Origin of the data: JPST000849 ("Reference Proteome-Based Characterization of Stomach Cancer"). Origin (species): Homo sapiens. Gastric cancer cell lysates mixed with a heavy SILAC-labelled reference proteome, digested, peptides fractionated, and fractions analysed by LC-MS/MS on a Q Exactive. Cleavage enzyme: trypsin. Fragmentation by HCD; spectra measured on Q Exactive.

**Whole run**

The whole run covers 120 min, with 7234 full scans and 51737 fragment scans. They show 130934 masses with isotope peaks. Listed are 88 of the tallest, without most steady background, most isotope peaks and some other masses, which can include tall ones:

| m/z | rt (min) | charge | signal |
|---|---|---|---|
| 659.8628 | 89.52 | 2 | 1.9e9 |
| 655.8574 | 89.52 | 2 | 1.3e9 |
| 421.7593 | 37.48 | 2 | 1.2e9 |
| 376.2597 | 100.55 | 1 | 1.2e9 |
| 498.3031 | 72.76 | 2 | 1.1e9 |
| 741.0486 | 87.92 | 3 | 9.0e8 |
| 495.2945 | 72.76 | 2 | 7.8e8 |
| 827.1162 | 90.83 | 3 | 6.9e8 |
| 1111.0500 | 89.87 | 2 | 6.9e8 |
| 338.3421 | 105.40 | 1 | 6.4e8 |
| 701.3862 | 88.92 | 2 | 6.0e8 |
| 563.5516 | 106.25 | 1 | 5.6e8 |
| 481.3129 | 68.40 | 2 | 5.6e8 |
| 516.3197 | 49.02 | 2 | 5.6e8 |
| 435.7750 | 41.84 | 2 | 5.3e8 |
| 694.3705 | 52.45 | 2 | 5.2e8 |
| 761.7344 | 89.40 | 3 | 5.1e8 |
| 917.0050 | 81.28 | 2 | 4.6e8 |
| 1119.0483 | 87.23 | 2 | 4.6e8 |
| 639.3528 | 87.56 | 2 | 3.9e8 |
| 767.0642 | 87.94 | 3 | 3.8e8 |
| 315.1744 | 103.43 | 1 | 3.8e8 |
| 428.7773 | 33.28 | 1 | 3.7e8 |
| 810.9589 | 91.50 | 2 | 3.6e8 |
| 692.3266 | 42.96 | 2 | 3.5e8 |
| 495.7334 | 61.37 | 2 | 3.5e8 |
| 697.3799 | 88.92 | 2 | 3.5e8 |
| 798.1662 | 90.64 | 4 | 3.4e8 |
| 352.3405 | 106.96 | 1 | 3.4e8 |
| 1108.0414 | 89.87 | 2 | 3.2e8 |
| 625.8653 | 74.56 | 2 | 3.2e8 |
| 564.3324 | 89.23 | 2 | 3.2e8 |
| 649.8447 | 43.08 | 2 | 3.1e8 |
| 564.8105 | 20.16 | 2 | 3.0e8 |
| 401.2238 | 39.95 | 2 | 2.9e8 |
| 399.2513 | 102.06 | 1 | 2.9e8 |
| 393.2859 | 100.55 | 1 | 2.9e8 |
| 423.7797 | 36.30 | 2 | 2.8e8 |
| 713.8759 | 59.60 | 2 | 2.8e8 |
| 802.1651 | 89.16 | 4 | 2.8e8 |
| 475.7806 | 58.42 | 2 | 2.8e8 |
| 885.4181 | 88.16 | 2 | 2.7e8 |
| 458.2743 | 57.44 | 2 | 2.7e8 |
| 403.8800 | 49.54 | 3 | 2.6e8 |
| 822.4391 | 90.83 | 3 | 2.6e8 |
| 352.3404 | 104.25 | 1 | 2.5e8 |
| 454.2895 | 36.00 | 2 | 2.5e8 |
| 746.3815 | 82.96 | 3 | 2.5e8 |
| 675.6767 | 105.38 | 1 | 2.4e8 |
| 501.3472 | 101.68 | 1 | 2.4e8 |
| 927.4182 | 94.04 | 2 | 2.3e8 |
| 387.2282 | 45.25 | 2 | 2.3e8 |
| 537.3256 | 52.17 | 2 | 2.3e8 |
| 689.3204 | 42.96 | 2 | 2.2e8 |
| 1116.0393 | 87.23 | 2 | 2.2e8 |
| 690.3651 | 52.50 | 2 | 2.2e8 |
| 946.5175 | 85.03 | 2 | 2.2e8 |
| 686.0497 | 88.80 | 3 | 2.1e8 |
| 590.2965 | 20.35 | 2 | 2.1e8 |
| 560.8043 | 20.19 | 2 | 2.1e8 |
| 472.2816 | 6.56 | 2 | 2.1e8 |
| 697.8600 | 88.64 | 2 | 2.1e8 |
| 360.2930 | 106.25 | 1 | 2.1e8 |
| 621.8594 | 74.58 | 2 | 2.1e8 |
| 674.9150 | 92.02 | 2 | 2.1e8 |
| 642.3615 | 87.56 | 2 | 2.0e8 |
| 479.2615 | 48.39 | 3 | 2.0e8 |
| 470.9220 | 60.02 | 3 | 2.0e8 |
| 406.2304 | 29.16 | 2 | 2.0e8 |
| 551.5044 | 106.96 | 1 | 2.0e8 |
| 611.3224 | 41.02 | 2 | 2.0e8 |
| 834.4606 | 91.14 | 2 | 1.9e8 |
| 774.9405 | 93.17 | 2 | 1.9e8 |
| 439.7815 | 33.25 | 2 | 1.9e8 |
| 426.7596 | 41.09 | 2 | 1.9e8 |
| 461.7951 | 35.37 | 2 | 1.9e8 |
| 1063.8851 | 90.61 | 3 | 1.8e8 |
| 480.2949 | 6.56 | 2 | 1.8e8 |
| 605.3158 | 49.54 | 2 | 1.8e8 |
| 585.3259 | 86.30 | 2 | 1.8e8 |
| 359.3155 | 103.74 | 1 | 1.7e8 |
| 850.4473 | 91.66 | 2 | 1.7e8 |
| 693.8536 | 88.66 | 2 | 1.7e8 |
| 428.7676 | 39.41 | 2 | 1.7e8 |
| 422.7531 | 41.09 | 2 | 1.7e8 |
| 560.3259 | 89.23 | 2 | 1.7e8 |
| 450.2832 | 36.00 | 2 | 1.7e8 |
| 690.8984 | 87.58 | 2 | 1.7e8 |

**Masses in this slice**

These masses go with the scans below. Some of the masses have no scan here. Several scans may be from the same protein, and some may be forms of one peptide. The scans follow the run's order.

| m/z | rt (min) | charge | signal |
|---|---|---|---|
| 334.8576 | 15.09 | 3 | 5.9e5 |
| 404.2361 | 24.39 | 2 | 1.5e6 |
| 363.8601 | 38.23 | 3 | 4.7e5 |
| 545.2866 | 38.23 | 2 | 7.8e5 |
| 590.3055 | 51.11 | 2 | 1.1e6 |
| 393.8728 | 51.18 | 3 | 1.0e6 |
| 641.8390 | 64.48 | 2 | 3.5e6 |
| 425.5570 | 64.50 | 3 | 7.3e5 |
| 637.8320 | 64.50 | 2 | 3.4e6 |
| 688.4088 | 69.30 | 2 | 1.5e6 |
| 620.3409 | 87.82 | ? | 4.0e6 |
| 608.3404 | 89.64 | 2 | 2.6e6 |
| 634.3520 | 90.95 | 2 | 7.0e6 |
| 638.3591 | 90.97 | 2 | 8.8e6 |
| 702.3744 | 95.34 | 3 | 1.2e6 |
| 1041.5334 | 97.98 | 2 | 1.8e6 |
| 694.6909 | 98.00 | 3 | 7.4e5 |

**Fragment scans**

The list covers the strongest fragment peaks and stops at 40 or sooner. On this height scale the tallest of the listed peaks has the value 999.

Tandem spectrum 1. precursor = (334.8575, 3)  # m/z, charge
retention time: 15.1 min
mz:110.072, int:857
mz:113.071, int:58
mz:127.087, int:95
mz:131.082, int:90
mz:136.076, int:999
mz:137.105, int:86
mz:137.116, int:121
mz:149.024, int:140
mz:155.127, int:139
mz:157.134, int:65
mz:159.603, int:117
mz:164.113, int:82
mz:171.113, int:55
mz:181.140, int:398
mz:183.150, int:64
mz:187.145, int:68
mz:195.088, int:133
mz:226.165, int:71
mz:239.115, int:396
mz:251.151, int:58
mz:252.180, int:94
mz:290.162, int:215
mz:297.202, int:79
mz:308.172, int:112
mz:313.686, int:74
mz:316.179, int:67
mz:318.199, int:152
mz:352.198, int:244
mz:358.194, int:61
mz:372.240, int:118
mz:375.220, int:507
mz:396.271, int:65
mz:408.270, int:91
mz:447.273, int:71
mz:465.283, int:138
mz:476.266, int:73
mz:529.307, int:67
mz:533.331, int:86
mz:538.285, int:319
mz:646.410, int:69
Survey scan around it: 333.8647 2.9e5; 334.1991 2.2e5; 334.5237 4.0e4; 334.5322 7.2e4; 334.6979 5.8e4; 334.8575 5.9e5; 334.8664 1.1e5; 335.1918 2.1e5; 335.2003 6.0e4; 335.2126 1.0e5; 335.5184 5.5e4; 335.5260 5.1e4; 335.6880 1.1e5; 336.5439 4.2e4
Ranked matches:
#1 HTLLYGHR[Label:13C(6)] (prob. 99%)
Protein: Galectin-8 (LGALS8, O00214)
Identified fragments:
immonium H 110.072
immonium Y 136.076
y2++ 159.603
y1-NH3+ 164.113
y1+ 181.140
int. GH 195.088
b2+ 239.115
y2+ 318.199
b3+ 352.198
y3-NH3+ 358.194
y3+ 375.220
b4-H2O+ 447.273
b4+ 465.283
y4+ 538.285

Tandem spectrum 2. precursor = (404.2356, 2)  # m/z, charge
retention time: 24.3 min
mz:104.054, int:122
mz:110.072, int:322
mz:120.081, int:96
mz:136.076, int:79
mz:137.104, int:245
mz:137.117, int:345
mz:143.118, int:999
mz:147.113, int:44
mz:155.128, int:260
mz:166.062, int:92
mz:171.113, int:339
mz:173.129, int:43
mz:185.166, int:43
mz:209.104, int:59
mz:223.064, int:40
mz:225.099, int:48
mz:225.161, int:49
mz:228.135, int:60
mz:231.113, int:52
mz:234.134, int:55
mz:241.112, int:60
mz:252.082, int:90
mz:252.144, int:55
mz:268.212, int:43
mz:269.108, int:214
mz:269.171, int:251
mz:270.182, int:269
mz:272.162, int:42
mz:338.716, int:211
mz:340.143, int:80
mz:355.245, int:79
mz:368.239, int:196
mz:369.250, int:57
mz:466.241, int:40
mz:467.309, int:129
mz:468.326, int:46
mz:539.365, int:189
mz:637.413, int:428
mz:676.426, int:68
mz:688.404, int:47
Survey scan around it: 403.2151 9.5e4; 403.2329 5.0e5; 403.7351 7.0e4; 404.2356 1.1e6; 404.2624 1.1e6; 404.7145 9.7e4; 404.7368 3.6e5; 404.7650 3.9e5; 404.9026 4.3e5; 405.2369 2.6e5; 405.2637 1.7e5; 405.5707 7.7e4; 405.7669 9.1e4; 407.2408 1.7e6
Ranked matches:
#1 MHALSLK[Label:13C(6)15N(2)] (prob. 99%)
Protein: Nuclear pore complex protein Nup155 (NUP155, O75694)
Identified fragments:
immonium M 104.054
immonium H 110.072
y1-H2O+ 137.117
y1+ 155.128
a2+ 241.112
y2+ 268.212
b2+ 269.108
int. ALS 272.162
y6++ 338.716
b3+ 340.143
y3+ 355.245
y4+ 468.326
y5+ 539.365
y6+ 676.426

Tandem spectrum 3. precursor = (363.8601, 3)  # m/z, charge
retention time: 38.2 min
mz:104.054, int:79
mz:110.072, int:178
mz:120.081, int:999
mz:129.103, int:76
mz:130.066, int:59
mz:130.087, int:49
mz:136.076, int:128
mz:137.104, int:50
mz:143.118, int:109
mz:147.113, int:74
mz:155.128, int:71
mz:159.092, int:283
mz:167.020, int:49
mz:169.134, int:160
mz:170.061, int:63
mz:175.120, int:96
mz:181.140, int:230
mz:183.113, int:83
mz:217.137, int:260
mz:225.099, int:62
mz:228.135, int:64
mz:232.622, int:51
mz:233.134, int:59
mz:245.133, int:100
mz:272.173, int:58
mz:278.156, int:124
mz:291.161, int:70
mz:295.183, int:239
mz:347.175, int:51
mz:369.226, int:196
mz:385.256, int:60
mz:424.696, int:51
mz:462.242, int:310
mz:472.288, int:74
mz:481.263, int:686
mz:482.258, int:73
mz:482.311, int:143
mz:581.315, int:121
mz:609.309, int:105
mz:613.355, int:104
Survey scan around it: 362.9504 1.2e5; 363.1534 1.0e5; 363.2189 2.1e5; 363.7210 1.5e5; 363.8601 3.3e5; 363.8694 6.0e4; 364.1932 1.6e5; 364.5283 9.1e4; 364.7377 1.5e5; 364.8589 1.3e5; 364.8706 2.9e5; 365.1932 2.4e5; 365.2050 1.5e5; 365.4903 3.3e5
Ranked matches:
#1 SR[Label:13C(6)]DPFWNR[Label:13C(6)] (prob. 98%)
Protein: Nuclear pore complex protein Nup155 (NUP155, O75694)
Identified fragments:
immonium F 120.081
immonium W 159.092
y1+ 181.140
y3-NH3++ 232.622
b2-NH3+ 233.134
y2-NH3+ 278.156
y2+ 295.183
b3-H2O+ 347.175
b4+ 462.242
y3+ 481.263
a5+ 581.315
b5+ 609.309

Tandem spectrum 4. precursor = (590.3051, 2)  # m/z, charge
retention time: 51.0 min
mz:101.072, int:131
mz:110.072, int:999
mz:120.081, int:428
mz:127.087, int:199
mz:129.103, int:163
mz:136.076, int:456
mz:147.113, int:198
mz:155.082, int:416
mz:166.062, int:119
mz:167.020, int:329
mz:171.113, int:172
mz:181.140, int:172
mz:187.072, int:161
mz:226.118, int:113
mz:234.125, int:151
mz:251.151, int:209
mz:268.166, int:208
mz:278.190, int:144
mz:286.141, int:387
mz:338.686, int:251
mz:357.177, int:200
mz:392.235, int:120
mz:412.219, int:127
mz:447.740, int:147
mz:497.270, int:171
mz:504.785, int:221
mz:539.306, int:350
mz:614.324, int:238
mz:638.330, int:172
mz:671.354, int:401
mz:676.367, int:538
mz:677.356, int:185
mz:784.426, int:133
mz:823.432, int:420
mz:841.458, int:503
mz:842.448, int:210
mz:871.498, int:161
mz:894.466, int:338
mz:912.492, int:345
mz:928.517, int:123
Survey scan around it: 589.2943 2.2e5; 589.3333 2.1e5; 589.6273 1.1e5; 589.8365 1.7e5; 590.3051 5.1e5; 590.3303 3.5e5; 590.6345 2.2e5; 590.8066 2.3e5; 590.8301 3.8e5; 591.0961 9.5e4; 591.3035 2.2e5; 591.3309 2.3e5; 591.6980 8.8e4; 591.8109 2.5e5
Ranked matches:
#1 ADVAFHFNPR[Label:13C(6)] (prob. 99%)
Protein: Galectin-8 (LGALS8, O00214)
Identified fragments:
immonium H 110.072
immonium F 120.081
int. VA 171.113
y1+ 181.140
b2+ 187.072
y2+ 278.190
b3+ 286.141
y5++ 338.686
b4+ 357.177
y3+ 392.235
y6++ 412.219
y7++ 447.740
y8++ 497.270
y4+ 539.306
y5+ 676.367
y6+ 823.432
y7+ 894.466

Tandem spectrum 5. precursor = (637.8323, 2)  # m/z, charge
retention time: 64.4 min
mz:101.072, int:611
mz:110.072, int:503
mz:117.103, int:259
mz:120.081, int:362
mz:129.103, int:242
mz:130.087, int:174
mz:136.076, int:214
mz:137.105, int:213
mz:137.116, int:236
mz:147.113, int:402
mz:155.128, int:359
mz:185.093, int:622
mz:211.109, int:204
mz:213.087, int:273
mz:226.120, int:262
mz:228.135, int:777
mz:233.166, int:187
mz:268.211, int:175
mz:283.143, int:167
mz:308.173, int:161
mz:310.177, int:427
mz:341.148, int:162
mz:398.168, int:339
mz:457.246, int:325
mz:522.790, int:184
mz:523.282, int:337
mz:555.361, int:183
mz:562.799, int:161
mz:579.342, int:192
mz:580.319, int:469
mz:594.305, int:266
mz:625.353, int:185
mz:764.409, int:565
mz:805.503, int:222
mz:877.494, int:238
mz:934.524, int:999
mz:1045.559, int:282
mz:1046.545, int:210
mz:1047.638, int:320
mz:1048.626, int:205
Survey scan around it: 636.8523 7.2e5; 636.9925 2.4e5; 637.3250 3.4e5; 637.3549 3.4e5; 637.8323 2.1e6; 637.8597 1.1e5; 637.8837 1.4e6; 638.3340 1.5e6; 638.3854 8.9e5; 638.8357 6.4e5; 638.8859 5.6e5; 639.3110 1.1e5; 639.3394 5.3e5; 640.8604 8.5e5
Ranked matches:
#1 DPQGLGLHFYK (prob. 99%)
Protein: Nuclear pore complex protein Nup155 (NUP155, O75694)
Identified fragments:
immonium Q 101.072
immonium H 110.072
immonium F 120.081
y1-H2O+ 129.103
y1-NH3+ 130.087
immonium Y 136.076
y1+ 147.113
a2+ 185.093
b2+ 213.087
int. PQ 226.120
int. GLG 228.135
int. PQG 283.143
int. GLH 308.173
y2+ 310.177
b3+ 341.148
b4+ 398.168
y3+ 457.246
y9-NH3++ 523.282
y10++ 580.319
y4+ 594.305
y6+ 764.409
y7+ 877.494
y8+ 934.524
y9-NH3+ 1045.559

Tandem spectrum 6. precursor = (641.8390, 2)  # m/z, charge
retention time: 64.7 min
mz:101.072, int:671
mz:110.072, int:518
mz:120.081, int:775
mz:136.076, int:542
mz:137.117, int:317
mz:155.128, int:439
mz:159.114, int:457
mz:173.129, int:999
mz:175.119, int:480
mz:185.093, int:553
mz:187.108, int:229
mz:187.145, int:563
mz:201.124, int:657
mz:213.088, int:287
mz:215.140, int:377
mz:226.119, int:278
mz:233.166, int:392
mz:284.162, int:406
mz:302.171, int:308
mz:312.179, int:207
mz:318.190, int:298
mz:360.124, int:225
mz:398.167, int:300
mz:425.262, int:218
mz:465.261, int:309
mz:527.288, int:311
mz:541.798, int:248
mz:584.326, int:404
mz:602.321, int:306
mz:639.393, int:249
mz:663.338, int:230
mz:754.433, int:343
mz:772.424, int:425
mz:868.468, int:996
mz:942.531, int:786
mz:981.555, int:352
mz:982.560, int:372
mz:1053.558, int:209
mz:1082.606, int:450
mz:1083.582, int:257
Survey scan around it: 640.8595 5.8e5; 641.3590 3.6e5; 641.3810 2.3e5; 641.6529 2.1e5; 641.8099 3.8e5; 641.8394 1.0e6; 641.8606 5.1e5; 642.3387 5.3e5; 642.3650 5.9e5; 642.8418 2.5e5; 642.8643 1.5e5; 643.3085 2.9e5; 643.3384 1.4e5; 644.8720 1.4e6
Relative to scan 5, this peptide measures about 8.01 Da heavier. Shared peaks include scan 5's b2+ and b4+. Shifted by that mass: that scan's y1+ to 155.128, y2+ to 318.190, y3+ to 465.261, y4+ to 602.321, y6+ to 772.424.
Ranked matches:
#1 DPQGLGLHFYK[Label:13C(6)15N(2)] (prob. 99%)
Protein: Nuclear pore complex protein Nup155 (NUP155, O75694)
Identified fragments:
immonium Q 101.072
immonium H 110.072
immonium F 120.081
immonium Y 136.076
y1-H2O+ 137.117
y1+ 155.128
a2+ 185.093
b2+ 213.088
int. PQ 226.119
y2+ 318.190
b4+ 398.167
y3+ 465.261
y9-NH3++ 527.288
y10++ 584.326
y4+ 602.321
y6+ 772.424
y8+ 942.531
y9-NH3+ 1053.558

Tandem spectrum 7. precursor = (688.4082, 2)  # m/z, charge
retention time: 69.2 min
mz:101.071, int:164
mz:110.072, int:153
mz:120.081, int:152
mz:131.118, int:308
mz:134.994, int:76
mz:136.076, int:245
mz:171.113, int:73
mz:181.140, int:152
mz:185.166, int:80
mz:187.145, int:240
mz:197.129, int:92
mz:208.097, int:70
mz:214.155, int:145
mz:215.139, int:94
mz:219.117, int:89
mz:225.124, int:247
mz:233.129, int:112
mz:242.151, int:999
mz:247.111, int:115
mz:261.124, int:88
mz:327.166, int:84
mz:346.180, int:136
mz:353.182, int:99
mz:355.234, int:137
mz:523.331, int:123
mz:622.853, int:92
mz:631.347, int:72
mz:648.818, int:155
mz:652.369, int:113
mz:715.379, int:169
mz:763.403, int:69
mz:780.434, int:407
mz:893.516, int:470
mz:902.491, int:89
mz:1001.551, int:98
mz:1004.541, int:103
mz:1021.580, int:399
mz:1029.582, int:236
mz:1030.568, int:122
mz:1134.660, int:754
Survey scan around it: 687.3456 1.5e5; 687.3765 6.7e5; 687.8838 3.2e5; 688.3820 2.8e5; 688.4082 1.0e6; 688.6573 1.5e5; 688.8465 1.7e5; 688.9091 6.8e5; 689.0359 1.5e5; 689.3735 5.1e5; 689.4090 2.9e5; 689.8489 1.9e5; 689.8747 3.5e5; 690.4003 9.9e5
Ranked matches:
#1 IQLQIQETLQR[Label:13C(6)] (prob. 99%)
Protein: Nuclear pore complex protein Nup155 (NUP155, O75694)
Identified fragments:
immonium Q 101.071
y1+ 181.140
int. TL-CO 187.145
int. TL-H2O 197.129
a2+ 214.155
int. TL 215.139
b2-NH3+ 225.124
b2+ 242.151
b3+ 355.234
y4+ 523.331
y10-H2O++ 622.853
y5+ 652.369
y6-NH3+ 763.403
y6+ 780.434
y7+ 893.516
y8-NH3+ 1004.541
y8+ 1021.580
y9+ 1134.660

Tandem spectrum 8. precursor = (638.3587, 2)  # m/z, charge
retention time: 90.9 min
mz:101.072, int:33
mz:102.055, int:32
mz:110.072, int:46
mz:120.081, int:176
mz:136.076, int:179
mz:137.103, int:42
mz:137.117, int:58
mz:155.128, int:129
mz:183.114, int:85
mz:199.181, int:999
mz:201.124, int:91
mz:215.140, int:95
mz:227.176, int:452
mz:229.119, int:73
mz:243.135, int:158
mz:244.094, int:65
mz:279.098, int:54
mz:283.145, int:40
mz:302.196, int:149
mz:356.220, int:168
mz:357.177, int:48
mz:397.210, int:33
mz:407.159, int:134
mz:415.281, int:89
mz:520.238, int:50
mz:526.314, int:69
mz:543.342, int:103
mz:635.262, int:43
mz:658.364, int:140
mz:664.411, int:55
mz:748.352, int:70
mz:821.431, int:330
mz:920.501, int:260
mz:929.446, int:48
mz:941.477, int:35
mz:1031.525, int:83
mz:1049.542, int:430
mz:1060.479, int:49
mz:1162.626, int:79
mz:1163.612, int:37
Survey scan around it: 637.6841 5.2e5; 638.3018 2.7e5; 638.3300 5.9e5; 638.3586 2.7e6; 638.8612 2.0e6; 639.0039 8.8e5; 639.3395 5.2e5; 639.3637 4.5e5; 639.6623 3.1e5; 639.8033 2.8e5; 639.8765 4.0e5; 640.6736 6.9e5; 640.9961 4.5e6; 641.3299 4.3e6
Ranked matches:
#1 LLEVYDQLFK[Label:13C(6)15N(2)] (prob. 99%)
Protein: Nuclear pore complex protein Nup155 (NUP155, O75694)
Identified fragments:
immonium Q 101.072
immonium E 102.055
immonium F 120.081
immonium Y 136.076
y1-H2O+ 137.117
y1+ 155.128
a2+ 199.181
int. EV-CO 201.124
int. LE-CO 215.140
b2+ 227.176
int. EV 229.119
int. LE 243.135
int. DQ 244.094
int. YD 279.098
y2+ 302.196
b3+ 356.220
int. DQL 357.177
int. YDQ 407.159
y3+ 415.281
int. YDQL 520.238
y4-NH3+ 526.314
y4+ 543.342
y5+ 658.364
y6+ 821.431
y7+ 920.501
y8-H2O+ 1031.525
y8+ 1049.542
y9+ 1162.626

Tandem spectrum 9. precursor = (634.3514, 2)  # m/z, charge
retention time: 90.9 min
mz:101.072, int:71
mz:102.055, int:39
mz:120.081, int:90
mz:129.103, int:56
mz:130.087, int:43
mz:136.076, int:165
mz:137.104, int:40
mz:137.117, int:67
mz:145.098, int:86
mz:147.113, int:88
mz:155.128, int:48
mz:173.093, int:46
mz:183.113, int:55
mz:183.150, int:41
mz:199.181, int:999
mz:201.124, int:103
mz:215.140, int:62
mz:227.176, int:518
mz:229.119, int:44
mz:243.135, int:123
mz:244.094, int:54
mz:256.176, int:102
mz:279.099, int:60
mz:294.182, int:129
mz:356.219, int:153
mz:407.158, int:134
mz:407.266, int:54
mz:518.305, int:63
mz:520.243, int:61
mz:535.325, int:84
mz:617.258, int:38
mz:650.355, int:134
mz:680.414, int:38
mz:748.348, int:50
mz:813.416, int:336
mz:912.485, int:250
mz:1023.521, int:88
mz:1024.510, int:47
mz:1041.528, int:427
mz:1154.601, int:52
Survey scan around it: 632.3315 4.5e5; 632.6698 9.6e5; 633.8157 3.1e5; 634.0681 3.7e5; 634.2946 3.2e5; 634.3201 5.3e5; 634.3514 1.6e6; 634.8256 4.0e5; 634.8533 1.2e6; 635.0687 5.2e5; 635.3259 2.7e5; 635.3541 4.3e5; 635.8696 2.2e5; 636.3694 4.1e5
Relative to scan 8, the neutral mass is about 8.01 Da lighter. The peaks in common include that scan's b2+ and b3+. Moved by the same mass: scan 8's y1+ to 147.113, y2+ to 294.182, y3+ to 407.266, y4+ to 535.325, y5+ to 650.355.
Ranked matches:
#1 LLEVYDQLFK (prob. 99%)
Protein: Nuclear pore complex protein Nup155 (NUP155, O75694)
Identified fragments:
immonium Q 101.072
immonium E 102.055
immonium F 120.081
y1-H2O+ 129.103
y1-NH3+ 130.087
immonium Y 136.076
y1+ 147.113
a2+ 199.181
int. EV-CO 201.124
int. LE-CO 215.140
b2+ 227.176
int. EV 229.119
int. LE 243.135
int. DQ 244.094
int. YD 279.099
y2+ 294.182
b3+ 356.219
int. YDQ 407.158
y3+ 407.266
int. YDQL 520.243
y4+ 535.325
y5+ 650.355
y6+ 813.416
y7+ 912.485
y8-H2O+ 1023.521
y8-NH3+ 1024.510
y8+ 1041.528

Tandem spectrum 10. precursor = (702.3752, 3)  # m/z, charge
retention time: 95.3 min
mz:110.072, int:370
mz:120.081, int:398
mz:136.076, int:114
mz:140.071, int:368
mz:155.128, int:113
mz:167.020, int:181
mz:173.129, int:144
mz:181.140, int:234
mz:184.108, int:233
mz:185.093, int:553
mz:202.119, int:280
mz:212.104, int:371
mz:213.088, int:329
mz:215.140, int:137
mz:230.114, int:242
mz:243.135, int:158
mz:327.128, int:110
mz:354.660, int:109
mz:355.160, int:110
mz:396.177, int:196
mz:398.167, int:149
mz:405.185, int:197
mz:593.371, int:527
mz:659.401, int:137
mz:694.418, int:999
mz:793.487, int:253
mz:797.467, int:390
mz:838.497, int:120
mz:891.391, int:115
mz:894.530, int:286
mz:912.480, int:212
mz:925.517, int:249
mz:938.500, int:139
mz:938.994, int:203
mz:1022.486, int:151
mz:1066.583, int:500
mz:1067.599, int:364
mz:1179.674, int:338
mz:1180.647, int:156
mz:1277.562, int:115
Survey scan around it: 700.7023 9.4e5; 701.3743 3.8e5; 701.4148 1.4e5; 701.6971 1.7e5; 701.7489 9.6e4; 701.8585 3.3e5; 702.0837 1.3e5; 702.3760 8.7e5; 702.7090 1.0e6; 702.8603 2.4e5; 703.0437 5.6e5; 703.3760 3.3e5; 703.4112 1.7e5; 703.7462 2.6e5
Ranked matches:
#1 QTPDFHTVIGDTVTGLLER[Label:13C(6)] (prob. 90%)
Protein: Nucleolar protein 11 (NOL11, Q9H8H0)
Identified fragments:
immonium H 110.072
immonium F 120.081
y1+ 181.140
a2+ 202.119
b2-H2O+ 212.104
b2-NH3+ 213.088
int. LE-CO 215.140
b2+ 230.114
int. LE 243.135
b6-H2O++ 354.660
b7-H2O++ 405.185
y5+ 593.371
y6+ 694.418
y7+ 793.487
y8+ 894.530
y17++ 938.500
y17++ isotope 938.994
b9-NH3+ 1022.486
y10+ 1066.583
y11+ 1179.674

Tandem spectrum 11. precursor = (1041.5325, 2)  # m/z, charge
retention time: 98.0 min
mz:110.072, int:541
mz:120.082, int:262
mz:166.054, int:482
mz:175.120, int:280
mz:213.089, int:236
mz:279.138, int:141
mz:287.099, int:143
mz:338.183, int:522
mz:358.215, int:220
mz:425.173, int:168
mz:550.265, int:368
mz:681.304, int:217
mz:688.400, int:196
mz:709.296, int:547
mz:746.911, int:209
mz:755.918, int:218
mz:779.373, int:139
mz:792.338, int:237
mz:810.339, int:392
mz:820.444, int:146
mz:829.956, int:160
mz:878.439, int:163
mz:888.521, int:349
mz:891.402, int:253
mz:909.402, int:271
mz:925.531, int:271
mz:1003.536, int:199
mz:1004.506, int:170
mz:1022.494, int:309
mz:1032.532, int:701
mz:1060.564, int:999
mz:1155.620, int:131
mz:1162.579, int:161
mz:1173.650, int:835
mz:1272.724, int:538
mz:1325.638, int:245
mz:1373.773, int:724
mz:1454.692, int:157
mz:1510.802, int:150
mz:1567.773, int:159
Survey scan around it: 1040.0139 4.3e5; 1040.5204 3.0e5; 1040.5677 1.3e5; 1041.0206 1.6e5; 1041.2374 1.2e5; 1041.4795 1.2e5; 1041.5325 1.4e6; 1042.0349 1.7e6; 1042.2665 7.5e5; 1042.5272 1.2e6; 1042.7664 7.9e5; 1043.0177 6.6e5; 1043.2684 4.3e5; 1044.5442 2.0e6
Ranked matches:
#1 [Gln->pyro-Glu]-QTPDFHTVIGDTVTGLLER (prob. 99%)
Protein: Nucleolar protein 11 (NOL11, Q9H8H0)
Identified fragments:
immonium H 110.072
immonium F 120.082
y1+ 175.120
b2+ 213.089
int. HTV 338.183
b4+ 425.173
a6+ 681.304
y6+ 688.400
b6+ 709.296
y14-H2O++ 746.911
y14++ 755.918
b7-H2O+ 792.338
b7+ 810.339
y15-H2O++ 820.444
y16-NH3++ 878.439
y8+ 888.521
b8-H2O+ 891.402
b8+ 909.402
y9+ 1003.536
b9+ 1022.494
parent-H2O++ 1032.532
y10+ 1060.564
y11-H2O+ 1155.620
y11+ 1173.650
y12+ 1272.724
y13+ 1373.773
y14+ 1510.802

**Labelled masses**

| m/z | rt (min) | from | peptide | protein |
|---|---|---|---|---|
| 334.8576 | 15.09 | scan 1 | HTLLYGHR[Label:13C(6)] | LGALS8 |
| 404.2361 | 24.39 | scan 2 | MHALSLK[Label:13C(6)15N(2)] | NUP155 |
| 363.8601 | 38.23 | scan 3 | SR[Label:13C(6)]DPFWNR[Label:13C(6)] | NUP155 |
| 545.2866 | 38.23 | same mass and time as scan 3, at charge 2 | SR[Label:13C(6)]DPFWNR[Label:13C(6)] | NUP155 |
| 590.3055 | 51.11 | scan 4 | ADVAFHFNPR[Label:13C(6)] | LGALS8 |
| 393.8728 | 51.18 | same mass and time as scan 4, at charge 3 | ADVAFHFNPR[Label:13C(6)] | LGALS8 |
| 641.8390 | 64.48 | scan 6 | DPQGLGLHFYK[Label:13C(6)15N(2)] | NUP155 |
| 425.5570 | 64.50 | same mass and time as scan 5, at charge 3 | DPQGLGLHFYK | NUP155 |
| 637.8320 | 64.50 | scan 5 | DPQGLGLHFYK | NUP155 |
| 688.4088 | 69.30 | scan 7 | IQLQIQETLQR[Label:13C(6)] | NUP155 |
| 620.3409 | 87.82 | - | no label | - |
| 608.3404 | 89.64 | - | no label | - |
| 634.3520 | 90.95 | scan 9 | LLEVYDQLFK | NUP155 |
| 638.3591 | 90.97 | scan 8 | LLEVYDQLFK[Label:13C(6)15N(2)] | NUP155 |
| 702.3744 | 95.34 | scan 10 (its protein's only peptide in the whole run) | QTPDFHTVIGDTVTGLLER[Label:13C(6)] | NOL11 (rests on one peptide) |
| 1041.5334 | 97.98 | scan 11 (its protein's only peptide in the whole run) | [Gln->pyro-Glu]-QTPDFHTVIGDTVTGLLER | NOL11 (rests on one peptide) |
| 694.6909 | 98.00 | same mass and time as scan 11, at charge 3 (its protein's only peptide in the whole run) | [Gln->pyro-Glu]-QTPDFHTVIGDTVTGLLER | NOL11 (rests on one peptide) |

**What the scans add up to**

- Scans 1 and 4: 2 peptides of Galectin-8 (LGALS8, O00214). These scans cover residues 60-69 and 122-129 of its 317 residues.
- Scans 2, 3, 5, 6, 7, 8 and 9: 5 peptides of Nuclear pore complex protein Nup155 (NUP155, O75694). These scans cover residues 941-951, 1153-1163, 1241-1247 and 1299-1316 of its 1391 residues.